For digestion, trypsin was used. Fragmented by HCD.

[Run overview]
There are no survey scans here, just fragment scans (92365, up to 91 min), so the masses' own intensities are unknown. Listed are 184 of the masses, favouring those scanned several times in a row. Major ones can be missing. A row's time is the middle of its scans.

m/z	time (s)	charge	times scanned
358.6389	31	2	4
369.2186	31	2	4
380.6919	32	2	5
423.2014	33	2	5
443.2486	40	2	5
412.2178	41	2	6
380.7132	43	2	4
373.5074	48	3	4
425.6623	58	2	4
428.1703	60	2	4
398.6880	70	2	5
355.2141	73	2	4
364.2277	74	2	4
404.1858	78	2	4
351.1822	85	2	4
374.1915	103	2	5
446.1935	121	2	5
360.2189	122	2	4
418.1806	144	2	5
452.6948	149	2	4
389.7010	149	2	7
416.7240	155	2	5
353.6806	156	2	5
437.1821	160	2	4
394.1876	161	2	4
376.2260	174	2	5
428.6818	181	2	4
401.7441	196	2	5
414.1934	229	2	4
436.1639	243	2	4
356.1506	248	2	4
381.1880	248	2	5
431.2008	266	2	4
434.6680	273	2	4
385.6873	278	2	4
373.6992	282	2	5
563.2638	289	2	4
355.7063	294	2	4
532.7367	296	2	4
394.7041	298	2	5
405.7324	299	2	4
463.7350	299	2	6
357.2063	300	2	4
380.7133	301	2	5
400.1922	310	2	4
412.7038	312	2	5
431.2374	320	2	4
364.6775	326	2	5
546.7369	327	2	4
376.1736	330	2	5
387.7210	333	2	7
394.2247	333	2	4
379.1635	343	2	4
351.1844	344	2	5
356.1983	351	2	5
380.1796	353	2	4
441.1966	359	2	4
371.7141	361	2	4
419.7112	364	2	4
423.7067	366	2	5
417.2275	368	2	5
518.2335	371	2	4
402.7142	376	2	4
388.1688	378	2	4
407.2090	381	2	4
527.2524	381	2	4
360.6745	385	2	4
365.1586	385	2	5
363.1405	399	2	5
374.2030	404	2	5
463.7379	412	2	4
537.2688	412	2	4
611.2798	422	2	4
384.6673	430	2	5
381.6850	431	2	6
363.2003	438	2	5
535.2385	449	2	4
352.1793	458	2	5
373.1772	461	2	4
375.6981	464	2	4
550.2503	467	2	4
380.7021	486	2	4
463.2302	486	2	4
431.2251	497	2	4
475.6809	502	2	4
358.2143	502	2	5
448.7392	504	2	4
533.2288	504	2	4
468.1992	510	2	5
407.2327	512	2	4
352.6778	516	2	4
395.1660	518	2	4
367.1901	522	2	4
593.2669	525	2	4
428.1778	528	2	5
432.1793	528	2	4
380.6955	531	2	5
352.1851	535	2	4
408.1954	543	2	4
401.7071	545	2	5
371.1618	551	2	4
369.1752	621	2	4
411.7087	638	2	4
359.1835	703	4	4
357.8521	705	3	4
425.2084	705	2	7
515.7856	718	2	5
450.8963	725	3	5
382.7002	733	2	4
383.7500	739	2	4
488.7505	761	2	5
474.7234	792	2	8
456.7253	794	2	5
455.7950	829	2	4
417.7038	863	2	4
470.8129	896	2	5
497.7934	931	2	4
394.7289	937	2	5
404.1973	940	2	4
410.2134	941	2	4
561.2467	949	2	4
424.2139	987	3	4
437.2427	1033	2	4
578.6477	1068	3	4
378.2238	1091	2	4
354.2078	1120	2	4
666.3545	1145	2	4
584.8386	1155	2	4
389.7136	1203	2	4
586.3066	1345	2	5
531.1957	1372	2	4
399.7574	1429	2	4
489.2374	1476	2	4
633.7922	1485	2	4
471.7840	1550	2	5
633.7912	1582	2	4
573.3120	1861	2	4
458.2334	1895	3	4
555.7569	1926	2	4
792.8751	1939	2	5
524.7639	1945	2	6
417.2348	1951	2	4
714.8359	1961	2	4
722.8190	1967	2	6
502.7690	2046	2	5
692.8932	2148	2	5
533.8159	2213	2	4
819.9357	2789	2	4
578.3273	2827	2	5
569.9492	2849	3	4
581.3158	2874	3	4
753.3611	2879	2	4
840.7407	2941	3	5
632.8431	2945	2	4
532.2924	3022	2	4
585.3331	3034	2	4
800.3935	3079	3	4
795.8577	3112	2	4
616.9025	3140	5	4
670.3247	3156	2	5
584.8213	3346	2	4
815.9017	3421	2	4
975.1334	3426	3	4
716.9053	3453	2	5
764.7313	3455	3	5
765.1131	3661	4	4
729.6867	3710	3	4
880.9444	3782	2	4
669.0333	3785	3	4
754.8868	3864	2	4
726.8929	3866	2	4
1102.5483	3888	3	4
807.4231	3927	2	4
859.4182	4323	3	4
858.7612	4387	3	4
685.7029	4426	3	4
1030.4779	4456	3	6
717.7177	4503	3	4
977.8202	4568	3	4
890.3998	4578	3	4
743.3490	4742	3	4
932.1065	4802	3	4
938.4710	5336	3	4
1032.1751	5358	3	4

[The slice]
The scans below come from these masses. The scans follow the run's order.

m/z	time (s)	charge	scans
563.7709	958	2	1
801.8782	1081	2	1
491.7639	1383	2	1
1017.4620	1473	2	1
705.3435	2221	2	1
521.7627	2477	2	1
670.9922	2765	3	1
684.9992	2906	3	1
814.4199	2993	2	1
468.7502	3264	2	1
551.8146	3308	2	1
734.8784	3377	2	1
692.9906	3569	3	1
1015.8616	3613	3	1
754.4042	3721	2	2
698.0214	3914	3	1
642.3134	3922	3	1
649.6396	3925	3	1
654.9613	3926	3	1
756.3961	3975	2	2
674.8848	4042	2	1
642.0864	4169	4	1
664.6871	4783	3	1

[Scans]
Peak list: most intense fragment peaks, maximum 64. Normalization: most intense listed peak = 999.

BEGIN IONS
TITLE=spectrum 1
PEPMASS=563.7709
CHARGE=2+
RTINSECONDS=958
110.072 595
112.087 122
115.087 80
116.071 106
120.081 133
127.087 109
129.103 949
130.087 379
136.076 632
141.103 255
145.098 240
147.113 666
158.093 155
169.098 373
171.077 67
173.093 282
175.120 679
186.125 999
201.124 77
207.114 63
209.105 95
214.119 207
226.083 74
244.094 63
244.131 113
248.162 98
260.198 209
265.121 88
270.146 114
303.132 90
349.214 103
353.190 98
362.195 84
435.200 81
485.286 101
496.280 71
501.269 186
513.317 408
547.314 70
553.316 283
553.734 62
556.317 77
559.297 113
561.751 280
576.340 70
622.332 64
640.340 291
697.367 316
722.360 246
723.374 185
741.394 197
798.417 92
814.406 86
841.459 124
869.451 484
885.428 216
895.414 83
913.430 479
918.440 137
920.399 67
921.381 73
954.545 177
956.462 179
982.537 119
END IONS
Suggested sequence: NVGSEGSFTTK (confidence 99%)
Peak annotations: 120.081 (immonium F) | 129.103 (y1-18) | 130.087 (y1-17) | 147.113 (y1) | 186.125 (a2) | 214.119 (b2) | 244.131 (internal VGS) | 248.162 (y2) | 349.214 (y3) | 496.280 (y4) | 640.340 (y6) | 895.414 (y9-18) | 913.430 (y9)

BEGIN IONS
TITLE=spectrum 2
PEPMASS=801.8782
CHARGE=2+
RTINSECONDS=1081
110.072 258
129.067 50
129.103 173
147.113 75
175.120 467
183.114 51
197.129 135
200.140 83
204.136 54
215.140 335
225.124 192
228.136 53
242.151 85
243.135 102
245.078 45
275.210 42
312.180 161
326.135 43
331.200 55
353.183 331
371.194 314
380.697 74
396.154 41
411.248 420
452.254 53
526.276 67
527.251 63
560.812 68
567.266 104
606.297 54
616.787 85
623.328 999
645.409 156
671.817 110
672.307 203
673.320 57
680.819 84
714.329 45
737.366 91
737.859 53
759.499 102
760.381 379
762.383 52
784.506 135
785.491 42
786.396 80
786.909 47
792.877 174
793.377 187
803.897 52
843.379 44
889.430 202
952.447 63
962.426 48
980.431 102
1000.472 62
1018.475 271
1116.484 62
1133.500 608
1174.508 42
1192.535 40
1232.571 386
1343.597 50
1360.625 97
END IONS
Suggested sequence: ELQVDEEHPDVHR (confidence 99%)
Peak annotations: 110.072 (immonium H) | 175.120 (y1) | 200.140 (internal QV-28) | 215.140 (a2) | 225.124 (b2-18) | 228.136 (internal QV) | 242.151 (internal LQ) | 243.135 (b2) | 245.078 (internal DE) | 312.180 (y2) | 353.183 (b3-18) | 371.194 (b3) | 380.697 (y6^2) | 396.154 (internal EEH) | 411.248 (y3) | 452.254 (b4-18) | 526.276 (y4) | 606.297 (y5-17) | 616.787 (y10^2) | 623.328 (y5) | 671.817 (y11-18^2) | 672.307 (y11-17^2) | 680.819 (y11^2) | 714.329 (b6) | 737.366 (y12^2) | 760.381 (y6) | 792.877 (p-18^2) | 793.377 (p-17^2) | 843.379 (b7) | 889.430 (y7) | 952.447 (a8) | 962.426 (b8-18) | 980.431 (b8) | 1000.472 (y8-18) | 1018.475 (y8) | 1116.484 (y9-17) | 1133.500 (y9) | 1174.508 (b10-18) | 1232.571 (y10) | 1343.597 (y11-17) | 1360.625 (y11)

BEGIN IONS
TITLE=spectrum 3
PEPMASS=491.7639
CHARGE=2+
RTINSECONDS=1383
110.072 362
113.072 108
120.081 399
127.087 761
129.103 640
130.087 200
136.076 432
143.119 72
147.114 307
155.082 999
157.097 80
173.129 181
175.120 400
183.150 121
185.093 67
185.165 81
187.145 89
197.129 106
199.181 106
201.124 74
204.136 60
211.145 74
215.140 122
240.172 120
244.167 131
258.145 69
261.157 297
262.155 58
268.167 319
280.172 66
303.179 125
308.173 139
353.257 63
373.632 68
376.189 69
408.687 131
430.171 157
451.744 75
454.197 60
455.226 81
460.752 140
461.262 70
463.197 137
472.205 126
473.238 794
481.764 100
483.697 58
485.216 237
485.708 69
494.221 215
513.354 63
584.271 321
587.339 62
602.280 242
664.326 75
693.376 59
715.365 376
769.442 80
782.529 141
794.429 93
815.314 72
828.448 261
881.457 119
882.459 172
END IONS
Suggested sequence: GPLIEPDGGK (confidence 99%)
Peak annotations: 127.087 (a2) | 129.103 (y1-18) | 130.087 (y1-17) | 147.114 (y1) | 155.082 (b2) | 183.150 (internal PL-28) | 204.136 (y2) | 211.145 (internal PL) | 240.172 (a3) | 261.157 (y3) | 268.167 (b3) | 455.226 (y5-18) | 473.238 (y5) | 584.271 (y6-18) | 602.280 (y6) | 715.365 (y7) | 828.448 (y8)

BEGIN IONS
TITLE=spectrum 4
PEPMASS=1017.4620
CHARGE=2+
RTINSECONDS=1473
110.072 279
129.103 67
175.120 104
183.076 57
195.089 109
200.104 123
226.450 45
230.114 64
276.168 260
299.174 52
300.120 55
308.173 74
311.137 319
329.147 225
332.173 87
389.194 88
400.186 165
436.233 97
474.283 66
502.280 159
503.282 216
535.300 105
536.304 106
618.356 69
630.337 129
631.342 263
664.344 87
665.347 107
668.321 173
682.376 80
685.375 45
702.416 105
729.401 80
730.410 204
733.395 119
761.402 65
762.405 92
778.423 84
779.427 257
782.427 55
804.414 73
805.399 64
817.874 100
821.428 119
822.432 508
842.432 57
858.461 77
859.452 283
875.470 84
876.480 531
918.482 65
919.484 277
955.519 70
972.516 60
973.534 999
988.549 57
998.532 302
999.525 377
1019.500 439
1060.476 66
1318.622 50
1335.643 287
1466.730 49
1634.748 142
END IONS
Suggested sequence: [Acetyl]-GTQAPSDPNYNNDKVDTR (confidence 90%)
Peak annotations: 175.120 (y1) | 183.076 (b2-18) | 276.168 (y2) | 300.120 (internal PSD) | 311.137 (b3-18) | 329.147 (b3) | 400.186 (b4) | 618.356 (y5) | 668.321 (y11^2) | 733.395 (y6) | 817.874 (y14^2) | 1318.622 (y11-17) | 1335.643 (y11) | 1634.748 (y14)

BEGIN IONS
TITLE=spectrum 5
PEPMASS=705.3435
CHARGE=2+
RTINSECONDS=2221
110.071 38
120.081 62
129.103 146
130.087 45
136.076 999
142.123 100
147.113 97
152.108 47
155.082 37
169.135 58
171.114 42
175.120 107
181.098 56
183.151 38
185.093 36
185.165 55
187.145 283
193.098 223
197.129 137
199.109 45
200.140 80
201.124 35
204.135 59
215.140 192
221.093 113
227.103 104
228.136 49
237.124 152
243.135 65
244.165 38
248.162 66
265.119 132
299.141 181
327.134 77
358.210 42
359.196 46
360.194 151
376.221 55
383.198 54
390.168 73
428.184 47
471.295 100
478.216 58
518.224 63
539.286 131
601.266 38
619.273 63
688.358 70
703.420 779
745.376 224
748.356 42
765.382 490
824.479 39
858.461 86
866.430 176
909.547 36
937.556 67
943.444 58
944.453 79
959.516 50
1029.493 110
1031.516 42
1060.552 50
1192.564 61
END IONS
Suggested sequence: GYETTLGPIDESK (confidence 99%)
Peak annotations: 129.103 (y1-18) | 130.087 (y1-17) | 136.076 (immonium Y) | 147.113 (y1) | 193.098 (a2) | 221.093 (b2) | 478.216 (y4) | 688.358 (y6) | 745.376 (y7) | 858.461 (y8) | 959.516 (y9) | 1029.493 (b10-18) | 1060.552 (y10)
Probably co-isolated: LTYYTPEYQTK (2+, m/z 703.85): 215.140 (b2) | 248.162 (y2) | 376.221 (y3) | 539.286 (y4) | 765.382 (y6) | 866.430 (y7) | 1192.564 (y9)

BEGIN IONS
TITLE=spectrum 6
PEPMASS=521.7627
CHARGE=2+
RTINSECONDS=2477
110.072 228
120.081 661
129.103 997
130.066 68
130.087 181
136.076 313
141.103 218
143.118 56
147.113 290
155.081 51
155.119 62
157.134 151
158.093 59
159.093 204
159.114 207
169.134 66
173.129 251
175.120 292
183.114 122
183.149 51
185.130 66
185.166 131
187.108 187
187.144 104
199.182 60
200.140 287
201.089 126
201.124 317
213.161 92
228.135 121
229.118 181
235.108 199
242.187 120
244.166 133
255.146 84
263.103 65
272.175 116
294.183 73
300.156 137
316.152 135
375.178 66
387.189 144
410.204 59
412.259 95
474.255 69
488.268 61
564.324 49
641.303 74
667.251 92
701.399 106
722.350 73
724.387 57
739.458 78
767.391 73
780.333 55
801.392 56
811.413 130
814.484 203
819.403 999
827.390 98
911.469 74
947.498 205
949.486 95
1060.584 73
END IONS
Suggested sequence: none found

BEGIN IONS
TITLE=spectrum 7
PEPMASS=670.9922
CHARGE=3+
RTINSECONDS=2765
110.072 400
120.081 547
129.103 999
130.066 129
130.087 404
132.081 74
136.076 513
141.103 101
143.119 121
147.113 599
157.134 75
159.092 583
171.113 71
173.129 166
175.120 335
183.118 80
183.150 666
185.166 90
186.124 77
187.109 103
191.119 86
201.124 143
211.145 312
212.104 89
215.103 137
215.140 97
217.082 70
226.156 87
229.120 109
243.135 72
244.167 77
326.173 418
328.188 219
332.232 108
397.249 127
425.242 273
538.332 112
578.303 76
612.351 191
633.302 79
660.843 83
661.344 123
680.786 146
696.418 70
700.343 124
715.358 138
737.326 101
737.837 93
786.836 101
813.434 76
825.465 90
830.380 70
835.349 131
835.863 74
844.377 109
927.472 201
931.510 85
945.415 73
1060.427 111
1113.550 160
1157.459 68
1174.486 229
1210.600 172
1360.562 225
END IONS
Suggested sequence: IPLDVIWNDDDHMDGKK (confidence 99%)
Peak annotations: 110.072 (immonium H) | 129.103 (y1-18) | 130.087 (y1-17) | 147.113 (y1) | 159.092 (immonium W) | 183.150 (a2) | 211.145 (b2) | 326.173 (internal PLD) | 328.188 (internal LDV) | 332.232 (y3) | 425.242 (internal PLDV) | 538.332 (b5) | 578.303 (y5) | 633.302 (y16^3) | 680.786 (y11^2) | 715.358 (y6) | 737.326 (y12^2) | 830.380 (y7) | 835.863 (y14-17^2) | 844.377 (y14^2) | 945.415 (y8) | 1157.459 (y10-17) | 1174.486 (y10) | 1360.562 (y11)
Probably co-isolated: KPWNLSFSFGR (2+, m/z 669.85): 175.120 (y1) | 226.156 (b2) | 700.343 (y6) | 813.434 (y7) | 927.472 (y8) | 1113.550 (y9) | 1210.600 (y10)

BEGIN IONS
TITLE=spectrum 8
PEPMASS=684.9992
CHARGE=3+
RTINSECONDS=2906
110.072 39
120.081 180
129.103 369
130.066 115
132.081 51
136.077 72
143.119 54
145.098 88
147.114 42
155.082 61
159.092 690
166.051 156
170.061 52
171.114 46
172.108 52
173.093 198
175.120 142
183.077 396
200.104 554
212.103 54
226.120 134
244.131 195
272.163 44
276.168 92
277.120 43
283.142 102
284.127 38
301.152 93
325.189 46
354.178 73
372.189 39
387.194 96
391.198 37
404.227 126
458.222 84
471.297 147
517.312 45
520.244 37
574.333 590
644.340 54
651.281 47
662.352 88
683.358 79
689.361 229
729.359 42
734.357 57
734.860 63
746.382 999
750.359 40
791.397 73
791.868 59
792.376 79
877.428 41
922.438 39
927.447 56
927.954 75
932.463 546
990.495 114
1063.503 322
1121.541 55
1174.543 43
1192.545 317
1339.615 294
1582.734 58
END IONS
Suggested sequence: AQTAVDKFEMWGDGLQTR (confidence 99%)
Peak annotations: 120.081 (immonium F) | 143.119 (internal AV-28) | 145.098 (internal TA-28) | 155.082 (internal TA-18) | 159.092 (immonium W) | 171.114 (internal AV) | 172.108 (a2) | 173.093 (internal TA) | 175.120 (y1) | 183.077 (b2-17) | 200.104 (b2) | 244.131 (internal DK) | 272.163 (internal TAV) | 276.168 (y2) | 277.120 (internal FE) | 283.142 (b3-18) | 284.127 (b3-17) | 301.152 (b3) | 354.178 (b4-18) | 372.189 (b4) | 391.198 (internal DKF) | 404.227 (y3) | 458.222 (y8-17^2) | 517.312 (y4) | 520.244 (internal DKFE) | 574.333 (y5) | 689.361 (y6) | 729.359 (y7-17) | 734.357 (y12^2) | 734.860 (y12^2 13C) | 746.382 (y7) | 791.868 (y13^2) | 792.376 (y13^2 13C) | 927.447 (y16^2) | 927.954 (y16^2 13C) | 932.463 (y8) | 990.495 (b9) | 1063.503 (y9) | 1121.541 (b10) | 1174.543 (y10-18) | 1192.545 (y10) | 1339.615 (y11) | 1582.734 (y13)

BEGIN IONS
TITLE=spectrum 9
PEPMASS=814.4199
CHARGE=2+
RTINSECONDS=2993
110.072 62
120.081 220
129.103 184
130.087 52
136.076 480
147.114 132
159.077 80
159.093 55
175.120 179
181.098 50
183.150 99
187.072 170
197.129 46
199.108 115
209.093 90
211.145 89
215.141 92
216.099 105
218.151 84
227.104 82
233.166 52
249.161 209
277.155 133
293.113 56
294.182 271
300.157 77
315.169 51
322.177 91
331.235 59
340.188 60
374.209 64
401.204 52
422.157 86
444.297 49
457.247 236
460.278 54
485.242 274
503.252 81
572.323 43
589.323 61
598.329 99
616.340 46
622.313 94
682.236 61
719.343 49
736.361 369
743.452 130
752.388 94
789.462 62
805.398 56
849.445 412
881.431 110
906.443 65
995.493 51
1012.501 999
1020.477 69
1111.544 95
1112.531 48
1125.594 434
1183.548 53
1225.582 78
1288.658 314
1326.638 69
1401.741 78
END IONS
Suggested sequence: EPIYLYINSTGTTR (confidence 99%)
Peak annotations: 136.076 (immonium Y) | 159.077 (internal TG) | 175.120 (y1) | 183.150 (internal PI-28) | 199.108 (a2) | 209.093 (b2-18) | 211.145 (internal PI) | 227.104 (b2) | 249.161 (internal IY-28) | 277.155 (internal IY) | 315.169 (internal INS) | 322.177 (b3-18) | 340.188 (b3) | 374.209 (internal PIY) | 485.242 (b4-18) | 503.252 (b4) | 598.329 (b5-18) | 616.340 (b5) | 622.313 (y6) | 736.361 (y7) | 849.445 (y8) | 1012.501 (y9) | 1125.594 (y10) | 1288.658 (y11) | 1401.741 (y12)

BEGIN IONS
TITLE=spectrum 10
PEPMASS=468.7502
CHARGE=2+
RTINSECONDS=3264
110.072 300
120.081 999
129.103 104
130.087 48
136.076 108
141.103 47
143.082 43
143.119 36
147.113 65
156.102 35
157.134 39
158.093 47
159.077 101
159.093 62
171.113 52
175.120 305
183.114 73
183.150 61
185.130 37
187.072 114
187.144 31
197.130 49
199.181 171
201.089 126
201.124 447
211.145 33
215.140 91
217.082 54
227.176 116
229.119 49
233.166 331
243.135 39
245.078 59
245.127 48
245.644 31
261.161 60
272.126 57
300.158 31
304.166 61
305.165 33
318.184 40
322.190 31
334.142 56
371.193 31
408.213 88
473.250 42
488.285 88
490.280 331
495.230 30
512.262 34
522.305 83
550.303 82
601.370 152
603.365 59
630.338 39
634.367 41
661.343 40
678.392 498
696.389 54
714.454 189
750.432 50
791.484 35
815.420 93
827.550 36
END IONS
Suggested sequence: DAFIPAFR (confidence 98%)
Peak annotations: 120.081 (immonium F) | 158.093 (y1-17) | 159.077 (a2) | 175.120 (y1) | 187.072 (b2) | 245.644 (y4^2) | 305.165 (y2-17) | 322.190 (y2) | 334.142 (b3) | 473.250 (y4-17) | 490.280 (y4) | 603.365 (y5) | 750.432 (y6)

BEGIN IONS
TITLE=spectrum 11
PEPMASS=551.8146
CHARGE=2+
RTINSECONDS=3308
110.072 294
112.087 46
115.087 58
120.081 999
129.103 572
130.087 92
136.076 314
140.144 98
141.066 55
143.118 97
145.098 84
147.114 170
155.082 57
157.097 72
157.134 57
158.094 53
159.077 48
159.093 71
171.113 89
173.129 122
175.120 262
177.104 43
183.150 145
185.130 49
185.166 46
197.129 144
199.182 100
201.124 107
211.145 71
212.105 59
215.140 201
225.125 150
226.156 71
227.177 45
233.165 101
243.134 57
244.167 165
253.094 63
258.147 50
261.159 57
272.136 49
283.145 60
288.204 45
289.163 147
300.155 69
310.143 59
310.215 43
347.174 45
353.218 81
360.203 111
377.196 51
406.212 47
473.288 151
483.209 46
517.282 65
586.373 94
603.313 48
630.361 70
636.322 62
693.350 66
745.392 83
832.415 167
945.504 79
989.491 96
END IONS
Suggested sequence: KEKSLDNIR (confidence 85%)
Peak annotations: 112.087 (immonium R-17) | 158.094 (y1-17) | 175.120 (y1) | 258.147 (b2) | 288.204 (y2) | 630.361 (y5)

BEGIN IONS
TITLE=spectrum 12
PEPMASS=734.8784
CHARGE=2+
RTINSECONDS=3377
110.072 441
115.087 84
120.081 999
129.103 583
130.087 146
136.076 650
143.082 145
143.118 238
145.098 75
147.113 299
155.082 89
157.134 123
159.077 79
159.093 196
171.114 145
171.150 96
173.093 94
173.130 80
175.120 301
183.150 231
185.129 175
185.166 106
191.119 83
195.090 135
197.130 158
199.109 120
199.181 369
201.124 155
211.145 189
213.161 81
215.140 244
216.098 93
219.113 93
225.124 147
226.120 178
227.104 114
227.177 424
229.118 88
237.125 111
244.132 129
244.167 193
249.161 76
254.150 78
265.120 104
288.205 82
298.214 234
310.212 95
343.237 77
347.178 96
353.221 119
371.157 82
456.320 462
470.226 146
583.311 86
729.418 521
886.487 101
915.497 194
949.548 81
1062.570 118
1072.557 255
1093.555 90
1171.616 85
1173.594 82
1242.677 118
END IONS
Suggested sequence: AATYFWPGSEVIK (confidence 99%)
Peak annotations: 115.087 (a2) | 120.081 (immonium F) | 129.103 (y1-18) | 130.087 (y1-17) | 136.076 (immonium Y) | 143.082 (b2) | 147.113 (y1) | 159.093 (immonium W) | 226.120 (b3-18) | 244.132 (b3) | 371.157 (internal PGSE) | 470.226 (internal PGSEV) | 583.311 (internal PGSEVI) | 729.418 (y7) | 915.497 (y8) | 1062.570 (y9)

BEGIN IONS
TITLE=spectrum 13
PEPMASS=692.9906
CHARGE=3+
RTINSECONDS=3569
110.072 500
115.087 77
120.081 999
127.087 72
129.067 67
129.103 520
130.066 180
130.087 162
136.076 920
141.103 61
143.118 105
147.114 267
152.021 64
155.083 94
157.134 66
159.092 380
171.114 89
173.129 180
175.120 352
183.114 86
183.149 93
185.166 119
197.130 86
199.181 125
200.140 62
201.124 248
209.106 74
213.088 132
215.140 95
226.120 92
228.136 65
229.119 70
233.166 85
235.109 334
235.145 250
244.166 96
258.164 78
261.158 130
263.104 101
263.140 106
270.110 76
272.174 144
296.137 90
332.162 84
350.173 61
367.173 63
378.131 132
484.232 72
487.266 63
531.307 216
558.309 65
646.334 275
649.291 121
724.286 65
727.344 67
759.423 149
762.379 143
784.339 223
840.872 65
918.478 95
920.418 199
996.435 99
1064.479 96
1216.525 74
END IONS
Suggested sequence: HAGAFWGGPDYGVLSWDNK (confidence 99%)
Peak annotations: 110.072 (immonium H) | 120.081 (immonium F) | 127.087 (internal GP-28) | 129.067 (internal AG) | 129.103 (y1-18) | 130.087 (y1-17) | 136.076 (immonium Y) | 147.114 (y1) | 155.083 (internal GP) | 159.092 (immonium W) | 173.129 (internal LS-28) | 183.114 (internal LS-18) | 201.124 (internal LS) | 209.106 (b2) | 213.088 (internal PD) | 261.158 (y2) | 270.110 (internal GPD) | 484.232 (b5) | 649.291 (y5) | 727.344 (b7) | 762.379 (y6) | 784.339 (b8) | 918.478 (y8) | 996.435 (b10) | 1216.525 (b12)

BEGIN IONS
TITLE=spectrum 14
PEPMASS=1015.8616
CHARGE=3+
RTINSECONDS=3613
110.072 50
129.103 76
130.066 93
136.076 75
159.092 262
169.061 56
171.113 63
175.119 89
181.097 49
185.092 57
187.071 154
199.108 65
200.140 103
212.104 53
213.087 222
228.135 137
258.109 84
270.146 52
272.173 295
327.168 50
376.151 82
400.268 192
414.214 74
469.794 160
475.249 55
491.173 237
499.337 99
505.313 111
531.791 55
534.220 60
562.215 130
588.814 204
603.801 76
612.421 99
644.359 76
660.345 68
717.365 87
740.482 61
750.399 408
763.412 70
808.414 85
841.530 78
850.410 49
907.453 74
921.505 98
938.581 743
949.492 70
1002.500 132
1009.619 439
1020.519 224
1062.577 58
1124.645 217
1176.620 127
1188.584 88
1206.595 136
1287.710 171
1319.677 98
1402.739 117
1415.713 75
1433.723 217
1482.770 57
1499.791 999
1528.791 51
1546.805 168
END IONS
Suggested sequence: EGAPTAVSHGLWLNIPDYDAPTQLVKPR (confidence 99%)
Peak annotations: 110.072 (immonium H) | 136.076 (immonium Y) | 159.092 (immonium W) | 169.061 (b2-18) | 171.113 (internal AV) | 175.119 (y1) | 181.097 (internal PT-18) | 185.092 (internal PD-28) | 187.071 (b2) | 199.108 (internal PT) | 200.140 (internal LN-28) | 213.087 (internal PD) | 228.135 (internal LN) | 258.109 (b3) | 270.146 (internal APT) | 272.173 (y2) | 327.168 (internal PTQ) | 376.151 (internal PDY) | 400.268 (y3) | 414.214 (internal WLN) | 469.794 (y8^2) | 499.337 (y4) | 505.313 (y9^2) | 562.215 (internal PDYDA) | 603.801 (b12^2) | 612.421 (y5) | 644.359 (y11^2) | 660.345 (b13^2) | 717.365 (b14^2) | 740.482 (y6) | 750.399 (y13^2) | 841.530 (y7) | 850.410 (b9) | 938.581 (y8) | 1002.500 (b11-18) | 1009.619 (y9) | 1020.519 (b11) | 1124.645 (y10) | 1188.584 (b12-18) | 1206.595 (b12) | 1287.710 (y11) | 1319.677 (b13) | 1402.739 (y12) | 1415.713 (b14-18) | 1433.723 (b14) | 1482.770 (y13-17) | 1499.791 (y13) | 1528.791 (b15-18) | 1546.805 (b15)

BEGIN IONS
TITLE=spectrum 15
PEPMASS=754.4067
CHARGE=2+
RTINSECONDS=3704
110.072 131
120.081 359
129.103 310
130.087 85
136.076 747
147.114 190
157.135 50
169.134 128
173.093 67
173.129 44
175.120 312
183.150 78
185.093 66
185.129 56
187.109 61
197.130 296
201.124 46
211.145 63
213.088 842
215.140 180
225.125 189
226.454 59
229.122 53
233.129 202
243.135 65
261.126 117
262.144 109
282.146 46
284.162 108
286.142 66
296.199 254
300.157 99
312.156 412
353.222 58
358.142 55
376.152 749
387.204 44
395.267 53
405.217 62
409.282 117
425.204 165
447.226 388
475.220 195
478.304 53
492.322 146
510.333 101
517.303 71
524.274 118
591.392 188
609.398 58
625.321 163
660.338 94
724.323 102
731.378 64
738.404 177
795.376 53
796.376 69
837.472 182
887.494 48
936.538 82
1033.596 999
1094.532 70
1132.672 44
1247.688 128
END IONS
Suggested sequence: YPN[Deamidated]VPVVLTVYDK (confidence 99%)
Peak annotations: 129.103 (y1-18) | 130.087 (y1-17) | 136.076 (immonium Y) | 147.114 (y1) | 169.134 (internal VP-28) | 173.129 (internal TV-28) | 185.093 (internal PN[Deamidated]-28) | 197.130 (internal VP) | 201.124 (internal TV) | 213.088 (internal PN[Deamidated]) | 215.140 (internal LT) | 233.129 (a2) | 261.126 (b2) | 262.144 (y2) | 296.199 (internal VPV) | 312.156 (internal PN[Deamidated]V) | 358.142 (b3-18) | 376.152 (b3) | 395.267 (internal VPVV) | 409.282 (internal PVVL) | 425.204 (y3) | 447.226 (a4) | 475.220 (b4) | 510.333 (internal PVVLT) | 517.303 (y9^2) | 524.274 (y4) | 609.398 (internal PVVLTV) | 625.321 (y5) | 738.404 (y6) | 837.472 (y7) | 936.538 (y8) | 1033.596 (y9) | 1132.672 (y10) | 1247.688 (y11)

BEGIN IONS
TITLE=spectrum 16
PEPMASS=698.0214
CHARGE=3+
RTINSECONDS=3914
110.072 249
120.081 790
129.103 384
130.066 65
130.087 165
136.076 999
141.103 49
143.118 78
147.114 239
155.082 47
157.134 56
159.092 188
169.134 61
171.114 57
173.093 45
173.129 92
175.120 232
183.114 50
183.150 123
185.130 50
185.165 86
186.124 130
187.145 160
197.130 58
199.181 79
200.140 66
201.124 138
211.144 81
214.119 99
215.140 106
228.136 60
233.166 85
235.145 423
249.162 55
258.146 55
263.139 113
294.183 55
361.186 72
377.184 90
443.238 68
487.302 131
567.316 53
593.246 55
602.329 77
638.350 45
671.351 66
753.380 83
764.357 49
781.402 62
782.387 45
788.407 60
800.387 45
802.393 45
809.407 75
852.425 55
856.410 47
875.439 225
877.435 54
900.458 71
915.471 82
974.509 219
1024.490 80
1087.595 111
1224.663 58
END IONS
Suggested sequence: YVNVFMNHLVSWDAALGR (confidence 99%)
Peak annotations: 110.072 (immonium H) | 120.081 (immonium F) | 136.076 (immonium Y) | 143.118 (internal LG-28) | 157.134 (internal AL-28) | 159.092 (immonium W) | 171.114 (internal LG) | 175.120 (y1) | 185.130 (internal AL) | 186.124 (internal VN-28) | 214.119 (internal VN) | 235.145 (a2) | 263.139 (b2) | 361.186 (internal NVF) | 377.184 (b3) | 487.302 (y5) | 602.329 (y6) | 788.407 (y7) | 800.387 (y14-17^2) | 875.439 (y8) | 915.471 (y16^2) | 974.509 (y9) | 1087.595 (y10) | 1224.663 (y11)

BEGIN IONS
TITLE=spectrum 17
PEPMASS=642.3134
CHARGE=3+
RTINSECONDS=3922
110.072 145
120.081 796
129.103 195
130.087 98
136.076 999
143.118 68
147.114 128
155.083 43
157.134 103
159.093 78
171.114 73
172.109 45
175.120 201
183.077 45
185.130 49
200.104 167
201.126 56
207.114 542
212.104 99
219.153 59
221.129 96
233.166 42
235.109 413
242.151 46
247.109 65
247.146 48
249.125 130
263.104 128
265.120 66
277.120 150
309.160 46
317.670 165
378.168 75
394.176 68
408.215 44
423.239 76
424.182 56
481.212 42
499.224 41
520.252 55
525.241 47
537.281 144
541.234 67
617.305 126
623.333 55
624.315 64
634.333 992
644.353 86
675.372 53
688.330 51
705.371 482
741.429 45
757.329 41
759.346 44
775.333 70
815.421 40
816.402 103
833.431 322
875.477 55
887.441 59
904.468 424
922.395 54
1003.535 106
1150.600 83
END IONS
Suggested sequence: AYYTFEFVAQAPNFTR (confidence 99%)
Peak annotations: 120.081 (immonium F) | 136.076 (immonium Y) | 143.118 (internal VA-28) | 171.114 (internal VA) | 172.109 (internal AQ-28) | 175.120 (y1) | 200.104 (internal AQ) | 207.114 (a2) | 212.104 (internal PN) | 221.129 (internal TF-28) | 235.109 (b2) | 247.109 (internal YT-18) | 247.146 (internal FV) | 249.125 (internal TF) | 265.120 (internal YT) | 277.120 (internal FE) | 309.160 (y5-17^2) | 317.670 (y5^2) | 378.168 (internal TFE) | 408.215 (y7-18^2) | 423.239 (y3) | 481.212 (b4-18) | 499.224 (b4) | 520.252 (y4-17) | 537.281 (y4) | 541.234 (internal YTFE) | 617.305 (y5-17) | 634.333 (y5) | 705.371 (y6) | 757.329 (b6-18) | 775.333 (b6) | 815.421 (y7-18) | 816.402 (y7-17) | 833.431 (y7) | 887.441 (y8-17) | 904.468 (y8) | 922.395 (b7) | 1003.535 (y9) | 1150.600 (y10)

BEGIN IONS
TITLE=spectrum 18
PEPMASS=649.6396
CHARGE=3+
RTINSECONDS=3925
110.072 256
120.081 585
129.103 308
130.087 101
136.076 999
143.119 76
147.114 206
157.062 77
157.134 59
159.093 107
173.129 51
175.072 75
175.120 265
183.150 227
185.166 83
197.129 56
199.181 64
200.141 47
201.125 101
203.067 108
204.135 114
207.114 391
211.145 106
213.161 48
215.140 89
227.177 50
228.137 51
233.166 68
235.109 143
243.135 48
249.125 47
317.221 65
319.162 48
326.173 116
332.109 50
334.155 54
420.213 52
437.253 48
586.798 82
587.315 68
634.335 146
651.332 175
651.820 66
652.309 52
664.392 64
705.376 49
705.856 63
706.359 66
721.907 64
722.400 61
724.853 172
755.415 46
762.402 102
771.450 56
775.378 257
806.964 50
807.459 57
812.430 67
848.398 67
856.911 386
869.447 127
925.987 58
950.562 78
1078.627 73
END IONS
Suggested sequence: AYYTFEFVAQAPNFTR with a sodium ion in place of a proton (+21.982 Da); the site is not settled (confidence 40%)
Peak annotations: 120.081 (immonium F) | 136.076 (immonium Y) | 175.120 (y1) | 207.114 (a2) | 235.109 (b2) | 249.125 (internal TF) | 634.335 (y5) | 705.376 (y6) | 724.853 (y12^2) | 775.378 (y13^2) | 848.398 (y14-17^2) | 856.911 (y14^2)

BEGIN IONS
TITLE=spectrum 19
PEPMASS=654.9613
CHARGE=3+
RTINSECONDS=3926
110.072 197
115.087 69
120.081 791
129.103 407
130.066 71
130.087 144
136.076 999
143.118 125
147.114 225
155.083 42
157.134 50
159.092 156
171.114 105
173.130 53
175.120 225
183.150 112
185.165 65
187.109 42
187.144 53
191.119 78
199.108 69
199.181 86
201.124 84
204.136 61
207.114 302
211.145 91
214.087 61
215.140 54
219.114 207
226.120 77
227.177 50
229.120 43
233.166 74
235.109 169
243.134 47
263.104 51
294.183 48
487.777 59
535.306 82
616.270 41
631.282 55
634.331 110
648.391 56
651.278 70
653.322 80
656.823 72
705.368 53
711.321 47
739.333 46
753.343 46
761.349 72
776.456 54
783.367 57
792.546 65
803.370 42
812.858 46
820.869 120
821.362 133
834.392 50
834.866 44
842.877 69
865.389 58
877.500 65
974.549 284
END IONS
Suggested sequence: AYYTFEFVAQAPNFTR and a calcium ion in place of two protons (+37.947 Da), position not fixed by the fragments (confidence 40%)
Peak annotations: 120.081 (immonium F) | 136.076 (immonium Y) | 175.120 (y1) | 207.114 (a2) | 235.109 (b2) | 631.282 (y15^3) | 634.331 (y5) | 705.368 (y6) | 783.367 (y13^2)

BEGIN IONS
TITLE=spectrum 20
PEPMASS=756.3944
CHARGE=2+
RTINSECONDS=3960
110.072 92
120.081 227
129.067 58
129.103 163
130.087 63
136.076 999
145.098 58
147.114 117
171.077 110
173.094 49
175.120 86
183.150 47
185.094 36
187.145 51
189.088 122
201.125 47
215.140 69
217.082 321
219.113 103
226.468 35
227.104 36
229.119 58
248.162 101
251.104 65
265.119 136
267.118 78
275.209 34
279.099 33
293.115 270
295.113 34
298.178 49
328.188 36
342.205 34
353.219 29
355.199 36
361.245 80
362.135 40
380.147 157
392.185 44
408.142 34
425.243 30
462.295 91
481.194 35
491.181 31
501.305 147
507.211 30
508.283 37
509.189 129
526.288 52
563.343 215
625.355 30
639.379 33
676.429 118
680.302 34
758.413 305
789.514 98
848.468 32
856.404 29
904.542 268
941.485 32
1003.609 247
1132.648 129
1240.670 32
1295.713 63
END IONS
Suggested sequence: TDYEVDLITTLTK (confidence 99%)
Peak annotations: 129.103 (y1-18) | 130.087 (y1-17) | 136.076 (immonium Y) | 147.114 (y1) | 187.145 (internal IT-28) | 189.088 (a2) | 201.125 (internal EV-28) | 215.140 (internal IT) | 217.082 (b2) | 229.119 (internal EV) | 248.162 (y2) | 251.104 (internal DY-28) | 265.119 (internal YE-28) | 279.099 (internal DY) | 293.115 (internal YE) | 328.188 (internal VDL) | 342.205 (internal DLI) | 361.245 (y3) | 362.135 (b3-18) | 380.147 (b3) | 392.185 (internal YEV) | 408.142 (internal DYE) | 462.295 (y4) | 481.194 (a4) | 491.181 (b4-18) | 507.211 (internal DYEV) | 509.189 (b4) | 563.343 (y5) | 676.429 (y6) | 789.514 (y7) | 904.542 (y8) | 1003.609 (y9) | 1132.648 (y10) | 1295.713 (y11)

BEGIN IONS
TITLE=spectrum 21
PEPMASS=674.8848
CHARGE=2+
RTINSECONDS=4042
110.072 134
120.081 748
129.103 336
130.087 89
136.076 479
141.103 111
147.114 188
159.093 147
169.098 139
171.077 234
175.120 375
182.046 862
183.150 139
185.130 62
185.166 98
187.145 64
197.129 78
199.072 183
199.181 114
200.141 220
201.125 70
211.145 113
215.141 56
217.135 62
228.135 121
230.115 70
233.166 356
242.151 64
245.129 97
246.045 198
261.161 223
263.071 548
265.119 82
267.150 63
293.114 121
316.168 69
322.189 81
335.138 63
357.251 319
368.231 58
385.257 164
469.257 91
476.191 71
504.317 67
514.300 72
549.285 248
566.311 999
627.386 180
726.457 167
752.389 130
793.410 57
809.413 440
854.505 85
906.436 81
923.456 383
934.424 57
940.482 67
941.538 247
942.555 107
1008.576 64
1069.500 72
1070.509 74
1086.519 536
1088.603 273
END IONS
Suggested sequence: LFFSQVLEPLR (confidence 99%)
Peak annotations: 120.081 (immonium F) | 175.120 (y1) | 233.166 (a2) | 261.161 (b2) | 368.231 (y3-17) | 385.257 (y3) | 514.300 (y4) | 627.386 (y5) | 726.457 (y6) | 854.505 (y7) | 941.538 (y8) | 1088.603 (y9)
Probably co-isolated: DM[Oxidation]YNGWPFFR (2+, m/z 674.79): 263.071 (b2) | 322.189 (y2) | 469.257 (y3) | 566.311 (y4) | 752.389 (y5) | 809.413 (y6) | 923.456 (y7) | 1086.519 (y8)

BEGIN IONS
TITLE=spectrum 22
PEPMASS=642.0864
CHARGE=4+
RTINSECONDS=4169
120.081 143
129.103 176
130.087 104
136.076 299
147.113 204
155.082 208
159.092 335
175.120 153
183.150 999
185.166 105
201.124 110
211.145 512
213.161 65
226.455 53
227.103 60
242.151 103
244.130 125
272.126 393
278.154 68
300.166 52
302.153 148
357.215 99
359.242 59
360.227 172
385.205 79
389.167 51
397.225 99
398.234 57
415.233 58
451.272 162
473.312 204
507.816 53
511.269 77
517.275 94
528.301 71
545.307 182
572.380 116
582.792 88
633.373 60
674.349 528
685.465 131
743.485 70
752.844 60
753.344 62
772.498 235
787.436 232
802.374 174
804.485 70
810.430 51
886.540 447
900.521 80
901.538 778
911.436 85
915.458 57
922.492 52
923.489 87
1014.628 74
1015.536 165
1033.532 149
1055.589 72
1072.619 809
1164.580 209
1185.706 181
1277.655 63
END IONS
Suggested sequence: IQVEHPVTEMISSVDLIEEQIR (confidence 90%)
Peak annotations: 175.120 (y1) | 242.151 (b2) | 517.275 (b9^2) | 545.307 (y4) | 582.792 (b10^2) | 674.349 (y5) | 787.436 (y6) | 900.521 (y7) | 922.492 (y16-18^2) | 1015.536 (y8) | 1033.532 (b9) | 1164.580 (b10) | 1277.655 (b11)

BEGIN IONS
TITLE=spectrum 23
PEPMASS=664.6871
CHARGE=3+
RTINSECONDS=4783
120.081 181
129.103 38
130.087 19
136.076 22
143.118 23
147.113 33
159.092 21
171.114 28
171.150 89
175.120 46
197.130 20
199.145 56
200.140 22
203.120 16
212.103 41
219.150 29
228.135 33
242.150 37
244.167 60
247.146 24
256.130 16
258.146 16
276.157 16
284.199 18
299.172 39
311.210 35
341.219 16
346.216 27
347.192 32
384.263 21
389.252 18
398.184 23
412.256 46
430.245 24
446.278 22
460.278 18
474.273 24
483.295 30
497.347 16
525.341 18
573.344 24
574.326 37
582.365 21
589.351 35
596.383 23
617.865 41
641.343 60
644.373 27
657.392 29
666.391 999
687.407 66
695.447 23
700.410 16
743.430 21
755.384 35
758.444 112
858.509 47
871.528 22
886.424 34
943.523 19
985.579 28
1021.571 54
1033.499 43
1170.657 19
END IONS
Suggested sequence: VVFVSSVAAVFMNPNWPK (confidence 99%)
Peak annotations: 120.081 (immonium F) | 129.103 (y1-18) | 130.087 (y1-17) | 147.113 (y1) | 159.092 (immonium W) | 171.150 (a2) | 199.145 (b2) | 242.150 (internal VAA) | 244.167 (y2) | 258.146 (internal SVA) | 341.219 (internal VAAV) | 346.216 (b3) | 398.184 (internal PNW) | 430.245 (y3) | 641.343 (y5) | 700.410 (b7-18) | 755.384 (y6) | 886.424 (y7) | 1033.499 (y8)

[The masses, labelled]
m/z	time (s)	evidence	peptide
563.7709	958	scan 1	NVGSEGSFTTK
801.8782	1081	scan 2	ELQVDEEHPDVHR
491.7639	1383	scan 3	GPLIEPDGGK
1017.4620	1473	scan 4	[Acetyl]-GTQAPSDPNYNNDKVDTR
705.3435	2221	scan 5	GYETTLGPIDESK
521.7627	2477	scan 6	unknown
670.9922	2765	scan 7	IPLDVIWNDDDHMDGKK
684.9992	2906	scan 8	AQTAVDKFEMWGDGLQTR
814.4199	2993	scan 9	EPIYLYINSTGTTR
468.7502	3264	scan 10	DAFIPAFR
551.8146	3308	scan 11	KEKSLDNIR
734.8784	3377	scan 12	AATYFWPGSEVIK
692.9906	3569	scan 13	HAGAFWGGPDYGVLSWDNK
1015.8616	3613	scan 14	EGAPTAVSHGLWLNIPDYDAPTQLVKPR
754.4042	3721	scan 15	YPN[Deamidated]VPVVLTVYDK
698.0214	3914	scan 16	YVNVFMNHLVSWDAALGR
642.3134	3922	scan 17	AYYTFEFVAQAPNFTR
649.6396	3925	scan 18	AYYTFEFVAQAPNFTR with a sodium ion in place of a proton (+21.982 Da); the site is not settled (only a guess)
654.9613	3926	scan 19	AYYTFEFVAQAPNFTR + a calcium ion in place of two protons (+37.947 Da) (site open) (only a guess)
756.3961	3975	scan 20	TDYEVDLITTLTK
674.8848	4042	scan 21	LFFSQVLEPLR
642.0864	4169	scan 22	IQVEHPVTEMISSVDLIEEQIR
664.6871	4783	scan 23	VVFVSSVAAVFMNPNWPK